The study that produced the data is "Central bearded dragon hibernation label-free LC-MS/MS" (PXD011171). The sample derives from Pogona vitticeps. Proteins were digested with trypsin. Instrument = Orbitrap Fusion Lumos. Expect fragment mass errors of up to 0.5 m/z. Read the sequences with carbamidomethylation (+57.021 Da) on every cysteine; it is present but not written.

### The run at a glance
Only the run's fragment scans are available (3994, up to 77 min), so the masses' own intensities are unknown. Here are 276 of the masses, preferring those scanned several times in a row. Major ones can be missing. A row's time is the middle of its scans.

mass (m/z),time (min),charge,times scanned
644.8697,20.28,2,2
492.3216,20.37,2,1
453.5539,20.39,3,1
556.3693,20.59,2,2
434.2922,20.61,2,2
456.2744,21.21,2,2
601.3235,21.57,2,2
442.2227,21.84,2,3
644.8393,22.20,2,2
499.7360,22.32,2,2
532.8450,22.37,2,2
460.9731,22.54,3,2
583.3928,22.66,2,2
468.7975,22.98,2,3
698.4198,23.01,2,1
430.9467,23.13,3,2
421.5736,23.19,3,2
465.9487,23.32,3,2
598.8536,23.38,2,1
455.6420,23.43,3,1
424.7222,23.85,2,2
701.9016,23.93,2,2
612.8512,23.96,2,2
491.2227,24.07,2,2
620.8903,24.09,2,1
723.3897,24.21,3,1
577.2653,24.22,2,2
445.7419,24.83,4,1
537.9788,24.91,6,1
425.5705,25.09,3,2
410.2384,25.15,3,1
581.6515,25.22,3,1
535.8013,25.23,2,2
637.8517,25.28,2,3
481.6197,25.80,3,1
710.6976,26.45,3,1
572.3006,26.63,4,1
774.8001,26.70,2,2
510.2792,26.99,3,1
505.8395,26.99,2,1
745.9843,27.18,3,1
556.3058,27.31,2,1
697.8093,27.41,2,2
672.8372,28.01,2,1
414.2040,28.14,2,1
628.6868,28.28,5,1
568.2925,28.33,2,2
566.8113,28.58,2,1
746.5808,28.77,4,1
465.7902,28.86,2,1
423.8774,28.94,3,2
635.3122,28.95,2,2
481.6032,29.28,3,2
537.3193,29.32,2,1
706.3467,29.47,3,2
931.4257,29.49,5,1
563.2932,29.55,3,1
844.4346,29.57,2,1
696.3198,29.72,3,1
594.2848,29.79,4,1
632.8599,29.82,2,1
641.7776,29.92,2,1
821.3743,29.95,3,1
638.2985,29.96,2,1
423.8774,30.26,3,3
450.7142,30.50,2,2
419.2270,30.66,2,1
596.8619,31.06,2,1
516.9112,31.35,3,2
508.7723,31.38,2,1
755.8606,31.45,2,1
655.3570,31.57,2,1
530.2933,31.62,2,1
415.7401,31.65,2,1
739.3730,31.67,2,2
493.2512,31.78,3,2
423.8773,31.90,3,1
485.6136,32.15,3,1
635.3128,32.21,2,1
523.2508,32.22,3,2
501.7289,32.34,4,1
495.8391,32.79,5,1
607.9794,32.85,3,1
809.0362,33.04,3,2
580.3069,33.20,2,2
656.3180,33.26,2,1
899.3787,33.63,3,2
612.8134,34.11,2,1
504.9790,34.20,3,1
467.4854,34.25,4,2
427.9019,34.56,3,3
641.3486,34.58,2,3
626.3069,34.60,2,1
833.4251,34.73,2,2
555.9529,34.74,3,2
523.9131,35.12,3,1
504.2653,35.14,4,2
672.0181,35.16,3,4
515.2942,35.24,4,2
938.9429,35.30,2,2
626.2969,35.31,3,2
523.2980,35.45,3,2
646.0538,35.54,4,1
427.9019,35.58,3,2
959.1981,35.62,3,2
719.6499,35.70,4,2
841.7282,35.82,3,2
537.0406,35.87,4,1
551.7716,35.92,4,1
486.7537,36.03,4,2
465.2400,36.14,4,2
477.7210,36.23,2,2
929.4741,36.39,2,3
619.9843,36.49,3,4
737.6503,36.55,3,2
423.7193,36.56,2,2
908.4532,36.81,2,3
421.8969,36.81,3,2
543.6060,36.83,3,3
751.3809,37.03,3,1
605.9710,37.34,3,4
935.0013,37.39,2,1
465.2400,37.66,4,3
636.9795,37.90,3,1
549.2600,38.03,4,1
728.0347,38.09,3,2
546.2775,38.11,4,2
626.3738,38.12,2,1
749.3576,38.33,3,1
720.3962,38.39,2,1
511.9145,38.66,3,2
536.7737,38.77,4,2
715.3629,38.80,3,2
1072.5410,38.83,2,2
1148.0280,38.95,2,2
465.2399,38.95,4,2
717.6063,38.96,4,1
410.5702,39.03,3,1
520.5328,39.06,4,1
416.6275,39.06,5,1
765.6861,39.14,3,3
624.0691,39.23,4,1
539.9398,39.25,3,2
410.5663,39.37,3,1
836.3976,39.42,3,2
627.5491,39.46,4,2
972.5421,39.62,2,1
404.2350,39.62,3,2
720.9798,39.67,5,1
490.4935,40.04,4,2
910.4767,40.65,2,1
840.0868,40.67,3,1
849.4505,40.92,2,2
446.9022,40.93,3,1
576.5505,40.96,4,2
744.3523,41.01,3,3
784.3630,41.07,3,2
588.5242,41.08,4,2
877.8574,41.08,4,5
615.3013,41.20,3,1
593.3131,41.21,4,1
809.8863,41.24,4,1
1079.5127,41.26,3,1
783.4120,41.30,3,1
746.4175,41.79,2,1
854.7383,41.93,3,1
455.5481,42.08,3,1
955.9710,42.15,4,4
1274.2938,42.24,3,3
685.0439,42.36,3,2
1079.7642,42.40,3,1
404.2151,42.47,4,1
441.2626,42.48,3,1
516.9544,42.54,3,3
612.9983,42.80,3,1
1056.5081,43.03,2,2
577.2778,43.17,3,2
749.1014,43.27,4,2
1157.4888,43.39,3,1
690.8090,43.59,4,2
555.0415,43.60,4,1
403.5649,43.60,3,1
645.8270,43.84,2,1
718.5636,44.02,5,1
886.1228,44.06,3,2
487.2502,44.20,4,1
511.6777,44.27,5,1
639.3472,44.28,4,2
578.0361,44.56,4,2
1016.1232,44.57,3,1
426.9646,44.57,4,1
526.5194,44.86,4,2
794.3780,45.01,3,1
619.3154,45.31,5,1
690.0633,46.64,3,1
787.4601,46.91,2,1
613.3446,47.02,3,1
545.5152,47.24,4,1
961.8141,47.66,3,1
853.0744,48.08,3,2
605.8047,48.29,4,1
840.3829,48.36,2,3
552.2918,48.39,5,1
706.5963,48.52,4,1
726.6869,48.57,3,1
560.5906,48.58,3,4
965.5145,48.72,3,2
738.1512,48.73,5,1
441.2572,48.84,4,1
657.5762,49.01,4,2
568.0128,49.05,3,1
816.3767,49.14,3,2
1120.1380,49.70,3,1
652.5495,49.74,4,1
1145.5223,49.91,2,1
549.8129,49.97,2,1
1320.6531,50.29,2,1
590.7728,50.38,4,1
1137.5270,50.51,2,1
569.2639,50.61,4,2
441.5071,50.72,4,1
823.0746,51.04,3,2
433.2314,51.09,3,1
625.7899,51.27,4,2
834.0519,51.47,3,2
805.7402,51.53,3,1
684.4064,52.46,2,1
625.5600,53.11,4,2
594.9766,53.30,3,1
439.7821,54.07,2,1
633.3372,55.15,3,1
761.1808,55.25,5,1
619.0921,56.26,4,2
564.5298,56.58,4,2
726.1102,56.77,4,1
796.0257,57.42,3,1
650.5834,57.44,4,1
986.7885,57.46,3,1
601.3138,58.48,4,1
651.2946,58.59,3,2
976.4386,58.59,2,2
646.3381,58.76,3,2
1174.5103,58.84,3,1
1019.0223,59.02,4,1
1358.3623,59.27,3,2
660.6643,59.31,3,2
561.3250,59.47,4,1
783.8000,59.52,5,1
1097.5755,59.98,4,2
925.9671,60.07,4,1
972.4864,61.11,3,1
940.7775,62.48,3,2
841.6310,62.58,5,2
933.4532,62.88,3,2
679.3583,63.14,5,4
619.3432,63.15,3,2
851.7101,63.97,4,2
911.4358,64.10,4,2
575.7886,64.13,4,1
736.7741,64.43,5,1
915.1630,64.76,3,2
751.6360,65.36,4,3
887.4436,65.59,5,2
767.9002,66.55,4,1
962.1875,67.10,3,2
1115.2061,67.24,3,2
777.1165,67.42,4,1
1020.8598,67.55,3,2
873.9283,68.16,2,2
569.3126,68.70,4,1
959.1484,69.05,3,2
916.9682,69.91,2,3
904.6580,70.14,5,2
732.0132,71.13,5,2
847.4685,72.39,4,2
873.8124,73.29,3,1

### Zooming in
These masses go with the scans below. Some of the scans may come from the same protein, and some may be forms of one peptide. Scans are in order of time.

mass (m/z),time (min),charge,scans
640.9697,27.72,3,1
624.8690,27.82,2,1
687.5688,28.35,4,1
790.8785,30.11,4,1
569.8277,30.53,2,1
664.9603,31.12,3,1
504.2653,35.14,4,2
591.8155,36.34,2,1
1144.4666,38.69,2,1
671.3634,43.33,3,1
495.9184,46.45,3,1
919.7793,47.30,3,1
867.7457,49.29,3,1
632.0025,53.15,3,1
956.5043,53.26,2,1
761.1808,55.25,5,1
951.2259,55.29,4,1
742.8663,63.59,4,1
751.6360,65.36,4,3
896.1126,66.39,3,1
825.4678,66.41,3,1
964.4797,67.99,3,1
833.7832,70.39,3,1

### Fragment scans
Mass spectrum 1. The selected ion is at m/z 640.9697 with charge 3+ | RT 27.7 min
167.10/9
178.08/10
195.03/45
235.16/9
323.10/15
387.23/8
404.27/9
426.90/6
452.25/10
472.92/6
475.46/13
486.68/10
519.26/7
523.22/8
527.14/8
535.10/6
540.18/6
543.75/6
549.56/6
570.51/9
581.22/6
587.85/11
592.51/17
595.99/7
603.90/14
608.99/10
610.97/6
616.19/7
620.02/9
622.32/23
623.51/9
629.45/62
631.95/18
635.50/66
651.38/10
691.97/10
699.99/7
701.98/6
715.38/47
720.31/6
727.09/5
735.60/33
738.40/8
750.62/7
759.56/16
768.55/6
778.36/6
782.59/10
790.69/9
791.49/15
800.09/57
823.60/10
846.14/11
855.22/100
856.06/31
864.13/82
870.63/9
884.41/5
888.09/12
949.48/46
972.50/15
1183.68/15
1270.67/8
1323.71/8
ID: GHQEAQSPHPHPVDQEK
Certainty: confident, 99%
Marked peaks: 167.10 [a2]; 195.03 [b2]; 323.10 [b3]; 387.23 [y3-17]; 404.27 [y3]; 426.90 [y7^2]; 452.25 [b4]; 475.46 [y8^2]; 486.68 [b9^2]; 519.26 [y4]; 523.22 [b5]; 543.75 [y9^2]; 549.56 [b15^3]; 592.51 [y10^2 or b16^3]; 603.90 [b11^2]; 622.32 [y16^3]; 651.38 [b6]; 699.99 [y12^2]; 701.98 [b13^2]; 715.38 [y6]; 720.31 [b7-18]; 735.60 [y13^2]; 738.40 [b7]; 759.56 [b14^2]; 800.09 [y14^2]; 823.60 [b15^2]; 864.13 [y15^2]; 888.09 [b16^2]; 949.48 [y8]; 972.50 [b9]; 1183.68 [y10]; 1270.67 [y11]

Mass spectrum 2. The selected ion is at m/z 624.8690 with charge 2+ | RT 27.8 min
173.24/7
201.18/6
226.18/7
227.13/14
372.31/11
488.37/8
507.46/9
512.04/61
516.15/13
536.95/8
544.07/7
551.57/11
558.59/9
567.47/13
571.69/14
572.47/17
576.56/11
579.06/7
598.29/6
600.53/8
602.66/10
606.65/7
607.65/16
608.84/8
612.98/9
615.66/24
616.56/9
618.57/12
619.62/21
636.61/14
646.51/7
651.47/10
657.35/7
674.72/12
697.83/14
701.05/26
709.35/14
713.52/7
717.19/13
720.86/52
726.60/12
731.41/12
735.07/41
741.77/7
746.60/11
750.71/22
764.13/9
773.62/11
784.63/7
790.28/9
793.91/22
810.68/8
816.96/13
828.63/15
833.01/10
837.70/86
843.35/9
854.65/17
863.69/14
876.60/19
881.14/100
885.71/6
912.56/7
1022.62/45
ID: PEPAKSAPVPKK
Certainty: confident, 98%
Marked peaks: 227.13 [b2]; 372.31 [y3]; 512.04 [y10^2]; 576.56 [y11^2]; 726.60 [y7]; 854.65 [y8]; 1022.62 [y10]

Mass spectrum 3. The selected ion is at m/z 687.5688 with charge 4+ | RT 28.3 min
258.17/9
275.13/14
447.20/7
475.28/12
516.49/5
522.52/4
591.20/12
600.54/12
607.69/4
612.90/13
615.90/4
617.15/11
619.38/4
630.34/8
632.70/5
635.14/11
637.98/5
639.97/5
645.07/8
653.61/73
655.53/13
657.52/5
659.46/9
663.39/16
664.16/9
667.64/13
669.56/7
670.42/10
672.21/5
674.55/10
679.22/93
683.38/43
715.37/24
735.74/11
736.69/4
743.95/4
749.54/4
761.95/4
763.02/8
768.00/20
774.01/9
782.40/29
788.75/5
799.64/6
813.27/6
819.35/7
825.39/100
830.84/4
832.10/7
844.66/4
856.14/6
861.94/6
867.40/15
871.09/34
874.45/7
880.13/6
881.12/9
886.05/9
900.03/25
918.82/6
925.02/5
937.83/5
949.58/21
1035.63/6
Relative to scan 1, the neutral mass is about 826.36 Da heavier. Recurring here: that scan's y6, y8, y8^2 and y13^2. Shifted by that mass, divided by the ion's charge: that scan's b9^2 to 900.03 (b16^2 here).
ID: HHGDHSRGHQEAQSPHPHPVDQEK
Certainty: probable, 90%
Marked peaks: 258.17 [y2-18]; 275.13 [b2]; 447.20 [b4]; 475.28 [y8^2]; 639.97 [b11^2]; 683.38 [parent-18^4]; 715.37 [y6]; 735.74 [y13^2]; 768.00 [y20^3]; 774.01 [b14-18^2]; 825.39 [y22^3]; 867.40 [b8-17]; 871.09 [y23^3]; 900.03 [b16^2]; 949.58 [y8]

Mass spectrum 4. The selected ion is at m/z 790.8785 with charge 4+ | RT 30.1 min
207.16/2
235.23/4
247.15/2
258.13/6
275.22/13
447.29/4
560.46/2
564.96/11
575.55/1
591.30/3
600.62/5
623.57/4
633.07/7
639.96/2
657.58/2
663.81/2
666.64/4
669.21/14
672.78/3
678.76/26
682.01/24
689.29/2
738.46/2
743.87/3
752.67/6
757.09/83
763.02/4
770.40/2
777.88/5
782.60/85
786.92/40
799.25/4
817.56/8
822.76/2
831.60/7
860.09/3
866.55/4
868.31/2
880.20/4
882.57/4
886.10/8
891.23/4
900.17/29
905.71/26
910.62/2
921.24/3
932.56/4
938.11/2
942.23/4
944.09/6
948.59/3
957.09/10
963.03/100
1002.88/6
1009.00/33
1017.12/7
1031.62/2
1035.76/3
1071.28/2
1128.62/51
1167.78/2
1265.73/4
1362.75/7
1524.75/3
Relative to scan 3, the neutral mass is about 413.24 Da heavier. Shared peaks include scan 3's b2, b4 and b16^2. Shifted by that mass, divided by the ion's charge: scan 3's y6 to 1128.62 (y10 here), y8 to 1362.75 (y12 here), y8^2 to 682.01 (y12^2 here), y13^2 to 942.23 (y17^2 here), y20^3 to 905.71 (y24^3 here).
ID: HHGDHSRGHQEAQSPHPHPVDQEKTVGR
Certainty: confident, 99%
Marked peaks: 275.22 [b2]; 447.29 [b4]; 560.46 [y5]; 564.96 [y10^2]; 678.76 [b18^3]; 682.01 [y12^2]; 817.56 [y7]; 831.60 [b15^2]; 860.09 [y23^3]; 866.55 [b8-18]; 900.17 [b16^2]; 905.71 [y24^3]; 932.56 [y8]; 942.23 [y17^2]; 948.59 [b17^2]; 957.09 [y26-18^3]; 963.03 [y26^3]; 1017.12 [b18^2]; 1031.62 [y9]; 1128.62 [y10]; 1167.78 [y21^2]; 1265.73 [y11]; 1362.75 [y12]

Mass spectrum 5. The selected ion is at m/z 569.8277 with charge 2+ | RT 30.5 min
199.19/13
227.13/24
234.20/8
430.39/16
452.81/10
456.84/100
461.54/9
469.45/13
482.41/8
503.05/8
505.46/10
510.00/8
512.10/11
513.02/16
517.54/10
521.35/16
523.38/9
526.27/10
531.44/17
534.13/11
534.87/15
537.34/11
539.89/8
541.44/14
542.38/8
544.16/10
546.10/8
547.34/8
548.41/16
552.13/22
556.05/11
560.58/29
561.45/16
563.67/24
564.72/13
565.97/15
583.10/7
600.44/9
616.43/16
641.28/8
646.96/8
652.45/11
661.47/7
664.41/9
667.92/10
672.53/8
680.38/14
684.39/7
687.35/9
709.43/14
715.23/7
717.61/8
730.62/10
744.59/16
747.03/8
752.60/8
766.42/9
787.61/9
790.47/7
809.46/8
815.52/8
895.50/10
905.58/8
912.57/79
ID: PEPAKSVPVSK
Certainty: confident, 99%
Marked peaks: 199.19 [a2]; 227.13 [b2]; 234.20 [y2]; 430.39 [y4]; 456.84 [y9^2]; 521.35 [y10^2]; 523.38 [b5]; 616.43 [y6]; 709.43 [b7]; 744.59 [y7]; 815.52 [y8]; 905.58 [b9]; 912.57 [y9]

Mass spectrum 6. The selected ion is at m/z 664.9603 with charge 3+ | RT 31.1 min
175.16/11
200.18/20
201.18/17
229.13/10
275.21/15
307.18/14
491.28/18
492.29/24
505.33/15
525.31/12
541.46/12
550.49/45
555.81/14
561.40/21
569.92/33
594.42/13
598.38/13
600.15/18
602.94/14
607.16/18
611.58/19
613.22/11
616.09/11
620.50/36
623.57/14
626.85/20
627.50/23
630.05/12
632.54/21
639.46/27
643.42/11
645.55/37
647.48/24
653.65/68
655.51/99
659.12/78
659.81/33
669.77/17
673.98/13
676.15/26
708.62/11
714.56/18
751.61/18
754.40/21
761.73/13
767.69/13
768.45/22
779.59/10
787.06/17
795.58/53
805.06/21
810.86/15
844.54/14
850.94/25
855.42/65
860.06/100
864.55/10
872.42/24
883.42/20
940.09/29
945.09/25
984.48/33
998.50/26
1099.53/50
ID: NCESRPQHETVYGQCK
Certainty: confident, 99%
Marked peaks: 275.21 [b2]; 307.18 [y2]; 491.28 [b4]; 492.29 [y4]; 505.33 [b8^2]; 569.92 [b9^2]; 620.50 [b10^2]; 655.51 [y5]; 659.12 [parent-18^3]; 669.77 [b11^2]; 673.98 [y11^2]; 751.61 [b12^2]; 754.40 [y6]; 795.58 [y13^2]; 855.42 [y7]; 860.06 [y14^2]; 872.42 [b7]; 940.09 [y15^2]; 984.48 [y8]

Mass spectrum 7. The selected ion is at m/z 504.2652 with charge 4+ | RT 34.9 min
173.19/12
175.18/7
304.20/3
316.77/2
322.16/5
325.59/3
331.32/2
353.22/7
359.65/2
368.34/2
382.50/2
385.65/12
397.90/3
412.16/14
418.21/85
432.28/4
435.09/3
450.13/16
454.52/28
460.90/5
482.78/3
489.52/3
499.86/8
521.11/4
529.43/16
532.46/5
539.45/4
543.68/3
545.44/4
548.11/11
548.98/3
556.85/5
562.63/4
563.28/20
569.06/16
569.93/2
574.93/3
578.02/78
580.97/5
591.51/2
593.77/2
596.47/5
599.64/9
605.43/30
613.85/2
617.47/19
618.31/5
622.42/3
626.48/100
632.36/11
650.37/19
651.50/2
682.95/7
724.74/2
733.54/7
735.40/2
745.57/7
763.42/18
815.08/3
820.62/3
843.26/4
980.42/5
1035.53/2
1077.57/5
ID: none found

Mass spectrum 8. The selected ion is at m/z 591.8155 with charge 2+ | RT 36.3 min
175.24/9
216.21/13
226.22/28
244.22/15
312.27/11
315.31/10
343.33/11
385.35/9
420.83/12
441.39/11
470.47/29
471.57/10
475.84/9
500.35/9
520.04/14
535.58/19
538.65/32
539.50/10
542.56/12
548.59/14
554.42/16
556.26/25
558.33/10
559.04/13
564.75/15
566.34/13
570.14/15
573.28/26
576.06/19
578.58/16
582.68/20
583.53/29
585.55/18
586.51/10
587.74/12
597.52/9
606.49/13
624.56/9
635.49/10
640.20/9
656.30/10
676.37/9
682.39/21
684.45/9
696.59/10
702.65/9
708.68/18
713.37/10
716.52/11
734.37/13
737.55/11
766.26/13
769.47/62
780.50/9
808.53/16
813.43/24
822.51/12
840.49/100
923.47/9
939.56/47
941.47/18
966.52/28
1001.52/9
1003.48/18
ID: GSVVASQIEHR
Certainty: confident, 99%
Marked peaks: 175.24 [y1]; 216.21 [a3]; 226.22 [b3-18]; 244.22 [b3]; 312.27 [y2]; 315.31 [a4]; 343.33 [b4]; 385.35 [y6^2]; 420.83 [y7^2]; 441.39 [y3]; 470.47 [y8^2]; 520.04 [y9^2]; 554.42 [y4]; 682.39 [y5]; 769.47 [y6]; 822.51 [y7-18]; 840.49 [y7]; 939.56 [y8]

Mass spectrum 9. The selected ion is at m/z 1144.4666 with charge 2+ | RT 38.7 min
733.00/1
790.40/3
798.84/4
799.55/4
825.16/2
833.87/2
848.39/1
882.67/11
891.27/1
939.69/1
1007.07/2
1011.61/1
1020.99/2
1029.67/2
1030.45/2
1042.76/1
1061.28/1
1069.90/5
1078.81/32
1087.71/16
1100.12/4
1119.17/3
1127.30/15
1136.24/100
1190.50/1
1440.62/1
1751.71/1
ID: NQGGYGDRYSGSSYRDNYDN
Certainty: confident, 99%
Marked peaks: 798.84 [y13^2]; 825.16 [b15^2]; 882.67 [b16^2]; 1078.81 [b19^2 or y19-18^2]; 1087.71 [y19^2]

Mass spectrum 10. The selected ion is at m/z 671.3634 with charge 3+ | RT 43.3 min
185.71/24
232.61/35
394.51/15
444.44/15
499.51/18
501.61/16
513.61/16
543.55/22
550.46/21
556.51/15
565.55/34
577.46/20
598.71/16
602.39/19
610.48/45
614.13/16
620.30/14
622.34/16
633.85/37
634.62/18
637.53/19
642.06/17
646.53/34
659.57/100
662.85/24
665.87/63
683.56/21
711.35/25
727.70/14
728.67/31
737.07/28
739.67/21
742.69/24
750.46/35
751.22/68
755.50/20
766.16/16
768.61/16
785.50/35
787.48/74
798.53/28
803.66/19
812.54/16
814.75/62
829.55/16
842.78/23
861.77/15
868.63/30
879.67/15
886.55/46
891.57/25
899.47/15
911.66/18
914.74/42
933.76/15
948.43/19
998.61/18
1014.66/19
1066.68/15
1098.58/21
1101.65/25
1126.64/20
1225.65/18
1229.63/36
ID: LAAEKGIDLSQVKGTGPDGR
Certainty: confident, 99%
Marked peaks: 394.51 [y8^2]; 602.39 [y6]; 610.48 [y18^3]; 633.85 [y19^3]; 659.57 [y7]; 683.56 [b7]; 750.46 [y15^2]; 787.48 [y8]; 798.53 [b8]; 814.75 [y16^2]; 886.55 [y9]; 911.66 [b9]; 914.74 [y18^2]; 998.61 [b10]; 1014.66 [y10]; 1101.65 [y11]; 1126.64 [b11]; 1225.65 [b12]

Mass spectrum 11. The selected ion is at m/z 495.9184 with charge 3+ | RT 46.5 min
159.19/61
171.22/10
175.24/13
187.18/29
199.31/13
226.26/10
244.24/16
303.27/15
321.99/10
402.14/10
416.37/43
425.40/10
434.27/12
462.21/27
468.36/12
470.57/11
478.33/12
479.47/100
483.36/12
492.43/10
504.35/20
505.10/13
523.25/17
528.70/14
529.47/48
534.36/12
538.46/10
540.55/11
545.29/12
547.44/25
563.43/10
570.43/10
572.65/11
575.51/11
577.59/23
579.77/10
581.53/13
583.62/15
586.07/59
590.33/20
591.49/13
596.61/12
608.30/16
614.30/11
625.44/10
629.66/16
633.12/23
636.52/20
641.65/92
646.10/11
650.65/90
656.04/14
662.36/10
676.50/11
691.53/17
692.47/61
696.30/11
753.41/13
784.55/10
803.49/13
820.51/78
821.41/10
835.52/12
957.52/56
ID: DAENVHQYLLQR
Certainty: confident, 99%
Marked peaks: 159.19 [a2]; 175.24 [y1]; 187.18 [b2]; 303.27 [y2]; 416.37 [y3]; 479.47 [y7^2 or b8^2]; 529.47 [y4]; 586.07 [y9^2]; 650.65 [y10^2]; 692.47 [y5]; 820.51 [y6]; 821.41 [y6 iso1]; 957.52 [b8 or y7]

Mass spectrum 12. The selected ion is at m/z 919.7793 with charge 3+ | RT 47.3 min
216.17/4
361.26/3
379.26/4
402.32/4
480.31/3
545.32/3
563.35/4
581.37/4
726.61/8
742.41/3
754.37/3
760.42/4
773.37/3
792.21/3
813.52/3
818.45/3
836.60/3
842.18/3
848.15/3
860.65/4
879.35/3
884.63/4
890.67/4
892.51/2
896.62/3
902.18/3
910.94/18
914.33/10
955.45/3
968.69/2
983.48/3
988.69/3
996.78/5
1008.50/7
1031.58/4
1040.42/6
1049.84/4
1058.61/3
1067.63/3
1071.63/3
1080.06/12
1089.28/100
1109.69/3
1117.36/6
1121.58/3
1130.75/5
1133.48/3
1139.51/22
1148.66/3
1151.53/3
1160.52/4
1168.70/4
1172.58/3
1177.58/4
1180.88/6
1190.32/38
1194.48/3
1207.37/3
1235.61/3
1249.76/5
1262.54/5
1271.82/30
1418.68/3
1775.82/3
ID: SKYTTPSGDTHFAAVTQFEATDARR
Certainty: confident, 99%
Marked peaks: 216.17 [b2]; 361.26 [b3-18]; 379.26 [b3]; 402.32 [y3]; 480.31 [b4]; 563.35 [b5-18]; 581.37 [b5]; 726.61 [y20^3]; 792.21 [y14^2]; 818.45 [y7]; 860.65 [y15^2]; 910.94 [y16^2]; 968.69 [y17^2]; 1080.06 [y20-18^2]; 1089.28 [y20^2]; 1139.51 [y21^2]; 1177.58 [y10-17]; 1190.32 [y22^2]; 1271.82 [y23^2]

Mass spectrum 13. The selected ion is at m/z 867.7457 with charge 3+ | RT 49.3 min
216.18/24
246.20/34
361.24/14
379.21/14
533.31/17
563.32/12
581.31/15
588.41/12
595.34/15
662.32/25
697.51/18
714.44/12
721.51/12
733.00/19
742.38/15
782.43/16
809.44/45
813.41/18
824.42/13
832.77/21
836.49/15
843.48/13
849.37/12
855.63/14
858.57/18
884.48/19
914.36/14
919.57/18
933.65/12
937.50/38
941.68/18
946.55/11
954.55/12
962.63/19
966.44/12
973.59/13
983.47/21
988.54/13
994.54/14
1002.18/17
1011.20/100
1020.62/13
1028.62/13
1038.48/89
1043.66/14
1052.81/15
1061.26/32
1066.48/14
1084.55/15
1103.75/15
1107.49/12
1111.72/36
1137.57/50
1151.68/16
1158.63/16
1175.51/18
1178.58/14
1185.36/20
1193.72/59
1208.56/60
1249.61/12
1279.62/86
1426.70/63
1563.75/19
Compared with scan 12, the neutral mass is about 156.10 Da lighter. Shared peaks include scan 12's b2, b3 and b5. Shifted by that mass, divided by the ion's charge: scan 12's y3 to 246.20 (y2 here), y7 to 662.32 (y6 here), y20^2 to 1011.20 (y19^2 here), y21^2 to 1061.26 (y20^2 here), y23^2 to 1193.72 (y22^2 here).
ID: SKYTTPSGDTHFAAVTQFEATDAR
Certainty: confident, 99%
Marked peaks: 216.18 [b2]; 246.20 [y2]; 361.24 [y3 or b3-18]; 379.21 [b3]; 533.31 [y5]; 563.32 [b5-18]; 581.31 [b5]; 588.41 [b11^2]; 662.32 [y6]; 697.51 [b13^2]; 733.00 [b14^2]; 782.43 [y14^2 or b15^2]; 809.44 [y7]; 937.50 [y8 or b9]; 962.63 [y18^2]; 1011.20 [y19^2]; 1038.48 [y9 or b10]; 1061.26 [y20^2]; 1137.57 [y10]; 1175.51 [b11]; 1178.58 [b22^2]; 1193.72 [y22^2]; 1208.56 [y11]; 1279.62 [y12]; 1426.70 [y13]; 1563.75 [y14 or b15]

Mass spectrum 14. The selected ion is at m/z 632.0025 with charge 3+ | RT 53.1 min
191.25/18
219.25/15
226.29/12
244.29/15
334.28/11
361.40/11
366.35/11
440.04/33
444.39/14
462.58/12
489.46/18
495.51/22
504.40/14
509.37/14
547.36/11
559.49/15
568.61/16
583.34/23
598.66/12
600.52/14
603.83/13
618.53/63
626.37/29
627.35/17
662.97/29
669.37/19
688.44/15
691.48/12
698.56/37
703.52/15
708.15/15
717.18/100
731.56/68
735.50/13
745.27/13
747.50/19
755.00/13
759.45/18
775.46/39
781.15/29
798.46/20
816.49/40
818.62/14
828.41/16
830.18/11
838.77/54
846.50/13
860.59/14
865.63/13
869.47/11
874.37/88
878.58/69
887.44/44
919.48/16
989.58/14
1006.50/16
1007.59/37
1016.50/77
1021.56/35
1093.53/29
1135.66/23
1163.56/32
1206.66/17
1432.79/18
ID: FADKPEAGAEFIEKTLK
Certainty: confident, 99%
Marked peaks: 219.25 [b2]; 334.28 [b3]; 361.40 [y3]; 366.35 [y6^2]; 444.39 [b9^2]; 489.46 [y4]; 495.51 [y8-18^2]; 504.40 [y8^2]; 568.61 [y10^2]; 583.34 [y16^3 or b16^3]; 603.83 [y11^2]; 618.53 [y5]; 626.37 [parent-18^3]; 688.44 [b6]; 703.52 [b13^2]; 717.18 [y13^2]; 731.56 [y6]; 759.45 [b7]; 781.15 [y14^2]; 816.49 [b8]; 838.77 [y15^2]; 860.59 [y7-18]; 869.47 [b9-18]; 874.37 [b16^2 or y16^2]; 878.58 [y7]; 887.44 [b9]; 989.58 [y8-18]; 1007.59 [y8]; 1016.50 [b10]; 1135.66 [y10]; 1163.56 [b11]; 1206.66 [y11]; 1432.79 [y13]

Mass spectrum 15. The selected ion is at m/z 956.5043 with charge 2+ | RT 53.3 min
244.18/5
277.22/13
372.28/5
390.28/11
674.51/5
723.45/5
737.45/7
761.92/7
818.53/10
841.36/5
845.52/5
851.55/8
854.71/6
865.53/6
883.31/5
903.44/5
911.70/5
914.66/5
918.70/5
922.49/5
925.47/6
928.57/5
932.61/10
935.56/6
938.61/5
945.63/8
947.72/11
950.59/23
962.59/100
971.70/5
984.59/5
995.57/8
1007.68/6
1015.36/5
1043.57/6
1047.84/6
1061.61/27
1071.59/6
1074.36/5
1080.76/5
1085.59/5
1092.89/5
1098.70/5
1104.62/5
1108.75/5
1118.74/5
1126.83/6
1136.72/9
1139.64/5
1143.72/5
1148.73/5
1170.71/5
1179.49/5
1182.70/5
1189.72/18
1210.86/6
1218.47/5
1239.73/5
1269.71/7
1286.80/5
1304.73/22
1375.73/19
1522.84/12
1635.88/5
ID: FELFADKVPKTAENFR
Certainty: confident, 99%
Marked peaks: 277.22 [b2]; 372.28 [b3-18]; 390.28 [b3]; 723.45 [b6]; 737.45 [y6]; 761.92 [y13^2]; 818.53 [y14^2]; 851.55 [b7]; 865.53 [y7]; 932.61 [b8-18]; 945.63 [y8-17]; 947.72 [parent-18^2]; 950.59 [b8]; 962.59 [y8]; 1043.57 [y9-18]; 1061.61 [y9]; 1189.72 [y10]; 1286.80 [y11-18]; 1304.73 [y11]; 1375.73 [y12]; 1522.84 [y13]; 1635.88 [y14]

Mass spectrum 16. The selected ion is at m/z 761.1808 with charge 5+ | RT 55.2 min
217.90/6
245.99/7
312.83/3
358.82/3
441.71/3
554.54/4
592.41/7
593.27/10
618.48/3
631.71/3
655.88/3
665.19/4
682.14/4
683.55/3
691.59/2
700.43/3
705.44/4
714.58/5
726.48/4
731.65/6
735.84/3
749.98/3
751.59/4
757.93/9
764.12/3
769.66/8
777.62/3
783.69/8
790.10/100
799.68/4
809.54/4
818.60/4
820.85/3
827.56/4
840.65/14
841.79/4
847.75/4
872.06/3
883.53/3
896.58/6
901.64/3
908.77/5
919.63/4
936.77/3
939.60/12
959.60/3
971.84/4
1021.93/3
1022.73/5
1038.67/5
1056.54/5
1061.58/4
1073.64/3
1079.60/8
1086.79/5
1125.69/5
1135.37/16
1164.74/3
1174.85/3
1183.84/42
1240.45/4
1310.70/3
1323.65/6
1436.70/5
Relative to scan 8, this peptide measures about 2619.25 Da heavier. The peaks in common include that scan's y4, y6, y7 and y8.
ID: SKSVSEISTCPFLPPETAETGLCKGSVVASQIEHR
Certainty: confident, 99%
Marked peaks: 554.54 [y4]; 618.48 [b6]; 731.65 [b7]; 757.93 [parent-18^5]; 769.66 [y6]; 783.69 [y22-18^3 or y14-18^2]; 818.60 [b8]; 840.65 [y7]; 841.79 [y7 iso1]; 901.64 [b9-18]; 919.63 [b9]; 939.60 [y8]; 971.84 [y18^2]; 1038.67 [y9]; 1061.58 [b10-18]; 1079.60 [b10]; 1086.79 [y20^2]; 1125.69 [y10]; 1135.37 [y21^2]; 1183.84 [y22^2]; 1240.45 [y23^2]; 1323.65 [b12]; 1436.70 [b13]

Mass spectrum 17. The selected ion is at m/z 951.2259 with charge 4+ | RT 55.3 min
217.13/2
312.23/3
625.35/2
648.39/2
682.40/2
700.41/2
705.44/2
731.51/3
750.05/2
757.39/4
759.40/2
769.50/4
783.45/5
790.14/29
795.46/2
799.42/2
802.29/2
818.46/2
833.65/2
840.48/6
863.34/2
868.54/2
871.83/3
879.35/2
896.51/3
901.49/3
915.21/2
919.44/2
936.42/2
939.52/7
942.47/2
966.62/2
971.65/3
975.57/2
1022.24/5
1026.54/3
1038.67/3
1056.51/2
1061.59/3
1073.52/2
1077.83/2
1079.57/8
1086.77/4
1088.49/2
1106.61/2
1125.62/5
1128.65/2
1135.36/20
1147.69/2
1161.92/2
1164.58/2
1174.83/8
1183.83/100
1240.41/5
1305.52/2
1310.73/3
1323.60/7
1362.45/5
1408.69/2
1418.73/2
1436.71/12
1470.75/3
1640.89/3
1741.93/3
The same neutral mass as scan 16, at another charge and at about the same time. Shared peaks include scan 16's y8, y9, y10, y18^2, y20^2, y21^2, y22^2 and y23^2.
ID: SKSVSEISTCPFLPPETAETGLCKGSVVASQIEHR
Certainty: confident, 99%
Marked peaks: 312.23 [y2]; 682.40 [y5]; 731.51 [b7]; 769.50 [y6]; 818.46 [b8]; 840.48 [y7]; 901.49 [b9-18]; 919.44 [b9]; 939.52 [y8]; 971.65 [y18^2]; 1038.67 [y9]; 1061.59 [b10-18]; 1079.57 [b10]; 1086.77 [y20^2]; 1125.62 [y10]; 1135.36 [y21^2]; 1183.83 [y22^2]; 1240.41 [y23^2]; 1323.60 [b12]; 1362.45 [y25^2]; 1418.73 [b13-18]; 1436.71 [b13]; 1470.75 [y13]; 1640.89 [y15]

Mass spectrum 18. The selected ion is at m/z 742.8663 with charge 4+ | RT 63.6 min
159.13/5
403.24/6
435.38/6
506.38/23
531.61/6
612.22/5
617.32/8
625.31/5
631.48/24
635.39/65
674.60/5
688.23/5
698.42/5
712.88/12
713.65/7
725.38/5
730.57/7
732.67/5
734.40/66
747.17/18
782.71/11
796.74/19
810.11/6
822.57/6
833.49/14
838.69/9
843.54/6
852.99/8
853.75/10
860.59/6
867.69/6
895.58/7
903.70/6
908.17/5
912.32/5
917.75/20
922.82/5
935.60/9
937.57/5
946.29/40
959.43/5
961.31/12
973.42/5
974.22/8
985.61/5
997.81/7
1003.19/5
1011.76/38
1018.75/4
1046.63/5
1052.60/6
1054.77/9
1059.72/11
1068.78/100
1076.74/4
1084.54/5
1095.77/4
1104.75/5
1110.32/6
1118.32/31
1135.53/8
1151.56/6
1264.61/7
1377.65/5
ID: TDWLDGKHVVFGHVIEGMNVVEAMER
Certainty: confident, 99%
Marked peaks: 159.13 [imm W]; 403.24 [b3]; 435.38 [y3]; 506.38 [y4]; 617.32 [y5-18]; 631.48 [b5 or b17^3]; 635.39 [y5]; 688.23 [b6]; 734.40 [y6]; 747.17 [b13^2]; 796.74 [b14^2]; 833.49 [y7]; 852.99 [b15^2]; 917.75 [b16^2]; 935.60 [b8-18]; 946.29 [b17^2]; 1011.76 [b18^2]; 1052.60 [b9]; 1059.72 [b19-18^2]; 1068.78 [b19^2]; 1118.32 [b20^2]; 1135.53 [y10]; 1151.56 [b10]; 1264.61 [y11]; 1377.65 [y12]

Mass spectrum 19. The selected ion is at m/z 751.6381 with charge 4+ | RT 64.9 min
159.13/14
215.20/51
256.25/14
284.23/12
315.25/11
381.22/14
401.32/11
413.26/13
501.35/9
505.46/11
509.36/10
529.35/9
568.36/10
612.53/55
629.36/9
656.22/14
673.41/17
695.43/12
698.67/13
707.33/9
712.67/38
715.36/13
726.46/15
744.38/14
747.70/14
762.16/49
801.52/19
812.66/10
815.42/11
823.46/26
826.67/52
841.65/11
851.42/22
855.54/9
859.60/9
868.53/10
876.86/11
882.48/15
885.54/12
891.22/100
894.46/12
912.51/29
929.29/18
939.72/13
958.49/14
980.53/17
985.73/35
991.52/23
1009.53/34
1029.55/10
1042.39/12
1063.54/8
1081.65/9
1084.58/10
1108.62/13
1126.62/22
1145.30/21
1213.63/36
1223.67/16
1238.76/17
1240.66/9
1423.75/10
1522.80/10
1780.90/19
ID: KMVQWKPWEPLVEEPPADQWKWPV
Certainty: confident, 99%
Marked peaks: 159.13 [imm W]; 215.20 [y2]; 401.32 [y3 or b6^2]; 529.35 [y4]; 612.53 [y10^2]; 673.41 [b5]; 712.67 [b11^2]; 715.36 [y5]; 762.16 [b12^2]; 801.52 [b6]; 826.67 [b13^2]; 868.53 [b21^3]; 891.22 [b14^2]; 939.72 [b15^2]; 958.49 [y7]; 1029.55 [y8]; 1084.58 [b8]; 1108.62 [y9-18]; 1126.62 [y9]; 1145.30 [b19^2]; 1213.63 [b9]; 1223.67 [y10]; 1423.75 [b11]; 1522.80 [b12]; 1780.90 [b14]

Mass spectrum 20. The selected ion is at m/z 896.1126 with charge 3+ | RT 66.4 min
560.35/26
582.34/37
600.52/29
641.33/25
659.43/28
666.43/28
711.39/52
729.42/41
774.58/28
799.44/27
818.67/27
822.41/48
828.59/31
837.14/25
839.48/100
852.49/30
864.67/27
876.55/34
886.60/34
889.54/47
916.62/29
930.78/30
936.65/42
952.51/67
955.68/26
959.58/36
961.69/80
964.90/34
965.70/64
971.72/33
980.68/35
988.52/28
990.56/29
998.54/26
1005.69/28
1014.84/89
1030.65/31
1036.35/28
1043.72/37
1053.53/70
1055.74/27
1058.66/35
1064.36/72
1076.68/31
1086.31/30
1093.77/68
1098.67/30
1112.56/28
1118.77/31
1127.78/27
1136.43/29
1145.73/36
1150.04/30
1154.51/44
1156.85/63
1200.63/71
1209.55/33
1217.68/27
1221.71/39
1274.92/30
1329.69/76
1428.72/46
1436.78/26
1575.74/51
ID: ASSQWVVGPAKFVEFTIQETSCSK
Certainty: confident, 99%
Marked peaks: 560.35 [b5]; 582.34 [y5]; 641.33 [b6-18]; 659.43 [b6]; 711.39 [y6]; 839.48 [y7]; 852.49 [y14^2]; 936.65 [y16^2]; 952.51 [y8]; 964.90 [y17^2]; 988.52 [b18^2]; 1005.69 [y18-18^2]; 1014.84 [y18^2]; 1053.53 [y9]; 1064.36 [y19^2]; 1200.63 [y10]; 1329.69 [y11]; 1428.72 [y12]; 1575.74 [y13]

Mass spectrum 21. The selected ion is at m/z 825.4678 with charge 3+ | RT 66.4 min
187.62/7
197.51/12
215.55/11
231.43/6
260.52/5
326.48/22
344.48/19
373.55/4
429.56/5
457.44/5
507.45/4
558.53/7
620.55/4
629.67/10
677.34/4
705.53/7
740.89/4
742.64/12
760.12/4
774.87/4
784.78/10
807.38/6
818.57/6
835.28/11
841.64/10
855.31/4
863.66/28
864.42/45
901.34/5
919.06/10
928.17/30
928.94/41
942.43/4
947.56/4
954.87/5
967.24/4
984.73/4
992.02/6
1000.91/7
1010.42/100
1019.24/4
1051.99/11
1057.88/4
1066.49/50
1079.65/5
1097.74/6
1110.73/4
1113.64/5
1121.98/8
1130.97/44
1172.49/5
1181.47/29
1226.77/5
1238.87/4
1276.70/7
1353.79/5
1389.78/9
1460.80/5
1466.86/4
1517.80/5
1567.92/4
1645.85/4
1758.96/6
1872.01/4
ID: ITEIYEGTSEIQRLVIAGQLLK
Certainty: confident, 99%
Marked peaks: 197.51 [b2-18]; 215.55 [b2]; 260.52 [y2]; 326.48 [b3-18]; 344.48 [b3]; 373.55 [y3]; 457.44 [b4]; 558.53 [y5]; 620.55 [b5]; 629.67 [y6]; 742.64 [y7]; 784.78 [y14^2]; 835.28 [y15^2]; 841.64 [y8]; 863.66 [y16^2]; 928.17 [y17^2]; 954.87 [y9]; 1000.91 [y18-18^2]; 1051.99 [b19^2]; 1066.49 [y19^2]; 1110.73 [y10]; 1121.98 [y20-18^2]; 1130.97 [y20^2]; 1172.49 [y21-18^2]; 1181.47 [y21^2]; 1238.87 [y11]

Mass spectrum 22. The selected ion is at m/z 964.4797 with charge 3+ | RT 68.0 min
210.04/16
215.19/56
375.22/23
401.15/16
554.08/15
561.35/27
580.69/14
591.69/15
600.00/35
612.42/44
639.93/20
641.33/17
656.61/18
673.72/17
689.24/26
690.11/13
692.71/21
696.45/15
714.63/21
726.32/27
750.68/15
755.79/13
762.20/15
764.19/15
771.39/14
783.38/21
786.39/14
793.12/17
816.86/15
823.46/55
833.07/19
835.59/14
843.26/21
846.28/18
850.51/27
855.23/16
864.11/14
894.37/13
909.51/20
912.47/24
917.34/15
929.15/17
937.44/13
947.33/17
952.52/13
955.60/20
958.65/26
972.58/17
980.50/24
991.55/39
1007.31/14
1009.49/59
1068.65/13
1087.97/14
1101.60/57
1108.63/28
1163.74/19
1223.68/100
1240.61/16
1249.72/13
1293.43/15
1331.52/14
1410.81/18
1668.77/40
Compared with scan 19, the neutral mass is about 112.11 Da lighter. The peaks in common include scan 19's y2, y10 and y10^2. Shifted by that mass, divided by the ion's charge: scan 19's b5 to 561.35 (b4 here), b6 to 689.24 (b5 here), b8 to 972.58 (b7 here), b9 to 1101.60 (b8 here), b11^2 to 656.61 (b10^2 here).
ID: M(+15.99)VQWKPWEPLVEEPPADQWKWPV
Certainty: confident, 99%
Marked peaks: 215.19 [y2]; 375.22 [b3]; 401.15 [y3]; 561.35 [b4]; 600.00 [b9^2]; 612.42 [y10^2]; 656.61 [b10^2]; 689.24 [b5]; 690.11 [b5 iso1]; 786.39 [b6]; 843.26 [y6]; 972.58 [b7]; 1101.60 [b8]; 1108.63 [y9-18]; 1223.68 [y10]; 1410.81 [b11]; 1668.77 [b13]

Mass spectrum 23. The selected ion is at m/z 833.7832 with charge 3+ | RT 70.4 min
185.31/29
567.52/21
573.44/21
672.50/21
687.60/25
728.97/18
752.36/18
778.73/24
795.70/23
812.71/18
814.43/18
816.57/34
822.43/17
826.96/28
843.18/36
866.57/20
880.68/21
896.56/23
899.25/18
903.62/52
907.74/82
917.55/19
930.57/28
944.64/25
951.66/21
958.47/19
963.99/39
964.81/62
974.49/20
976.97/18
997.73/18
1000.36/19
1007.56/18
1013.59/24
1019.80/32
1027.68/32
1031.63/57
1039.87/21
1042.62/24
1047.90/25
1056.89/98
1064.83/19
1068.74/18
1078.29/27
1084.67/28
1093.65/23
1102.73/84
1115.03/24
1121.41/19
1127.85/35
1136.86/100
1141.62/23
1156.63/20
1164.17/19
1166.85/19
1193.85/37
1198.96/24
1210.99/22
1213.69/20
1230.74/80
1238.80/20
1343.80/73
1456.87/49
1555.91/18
ID: INCGQIEEVILQAQSELSLARK
Certainty: confident, 99%
Marked peaks: 573.44 [b5]; 672.50 [y12^2]; 687.60 [y6]; 728.97 [y13^2]; 778.73 [y14^2]; 816.57 [y7]; 843.18 [y15^2]; 903.62 [y8]; 907.74 [y16^2]; 1013.59 [y9-18]; 1031.63 [y9]; 1056.89 [y19^2]; 1084.67 [y10-18]; 1102.73 [y10]; 1127.85 [y20-18^2]; 1136.86 [y20^2]; 1156.63 [b10]; 1193.85 [y21^2]; 1213.69 [y11-17]; 1230.74 [y11]; 1343.80 [y12]; 1456.87 [y13]; 1555.91 [y14]

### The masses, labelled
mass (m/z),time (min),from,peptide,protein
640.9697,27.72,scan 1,GHQEAQSPHPHPVDQEK,FETUB
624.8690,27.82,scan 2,PEPAKSAPVPKK,Histone H2B (A0A6J0V1X5)
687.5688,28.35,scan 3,HHGDHSRGHQEAQSPHPHPVDQEK,FETUB
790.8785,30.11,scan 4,HHGDHSRGHQEAQSPHPHPVDQEKTVGR,FETUB
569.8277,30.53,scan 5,PEPAKSVPVSK,a variant or close relative of Histone H2B (A0A6J0V1X5)
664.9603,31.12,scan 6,NCESRPQHETVYGQCK,FETUB
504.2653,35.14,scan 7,unknown,-
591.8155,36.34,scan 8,GSVVASQIEHR,FETUB
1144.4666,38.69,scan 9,NQGGYGDRYSGSSYRDNYDN,Cold-inducible RNA-binding protein-like (A0A6J0U042)
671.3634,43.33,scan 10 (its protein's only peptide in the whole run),LAAEKGIDLSQVKGTGPDGR,DLAT (rests on one peptide)
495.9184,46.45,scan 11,DAENVHQYLLQR,NPEPPS
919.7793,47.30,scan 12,SKYTTPSGDTHFAAVTQFEATDARR,NPEPPS
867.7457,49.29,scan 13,SKYTTPSGDTHFAAVTQFEATDAR,NPEPPS
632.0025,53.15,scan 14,FADKPEAGAEFIEKTLK,HADH
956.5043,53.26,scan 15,FELFADKVPKTAENFR,PPIA
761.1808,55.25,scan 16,SKSVSEISTCPFLPPETAETGLCKGSVVASQIEHR,FETUB
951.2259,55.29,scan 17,SKSVSEISTCPFLPPETAETGLCKGSVVASQIEHR,FETUB
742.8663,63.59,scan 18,TDWLDGKHVVFGHVIEGMNVVEAMER,PPIA
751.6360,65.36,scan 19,KMVQWKPWEPLVEEPPADQWKWPV,NDUFA5
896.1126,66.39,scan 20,ASSQWVVGPAKFVEFTIQETSCSK,FETUB
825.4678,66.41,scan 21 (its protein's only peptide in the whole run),ITEIYEGTSEIQRLVIAGQLLK,ACADS (rests on one peptide)
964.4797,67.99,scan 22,M(+15.99)VQWKPWEPLVEEPPADQWKWPV,NDUFA5
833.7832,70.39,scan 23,INCGQIEEVILQAQSELSLARK,NDUFA5

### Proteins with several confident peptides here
- Scans 1, 3, 4, 6, 8, 16, 17 and 20: 7 peptides of Fetuin-B (FETUB, A0A6J0V010). These scans cover residues 101-116, 192-250 and 321-348 of its 476 residues.
- Scans 2 and 5: 2 peptides of Histone H2B (LOC110088288, A0A6J0V1X5) or of its close relatives.
- Scans 11, 12 and 13: 3 peptides of Puromycin-sensitive aminopeptidase isoform X1 (NPEPPS, A0A6J0T2U7). These scans cover residues 317-341 and 1063-1074 of its 1081 residues.
- Scans 15 and 18: 2 peptides of Peptidyl-prolyl cis-trans isomerase (PPIA, A0A6J0UGD9). These scans cover residues 22-37 and 119-144 of its 165 residues.
- Scans 19, 22 and 23: 3 peptides of NADH dehydrogenase [ubiquinone] 1 alpha subcomplex subunit 5 (NDUFA5, A0A6J0UHS9). These scans cover residues 72-116 of its 116 residues.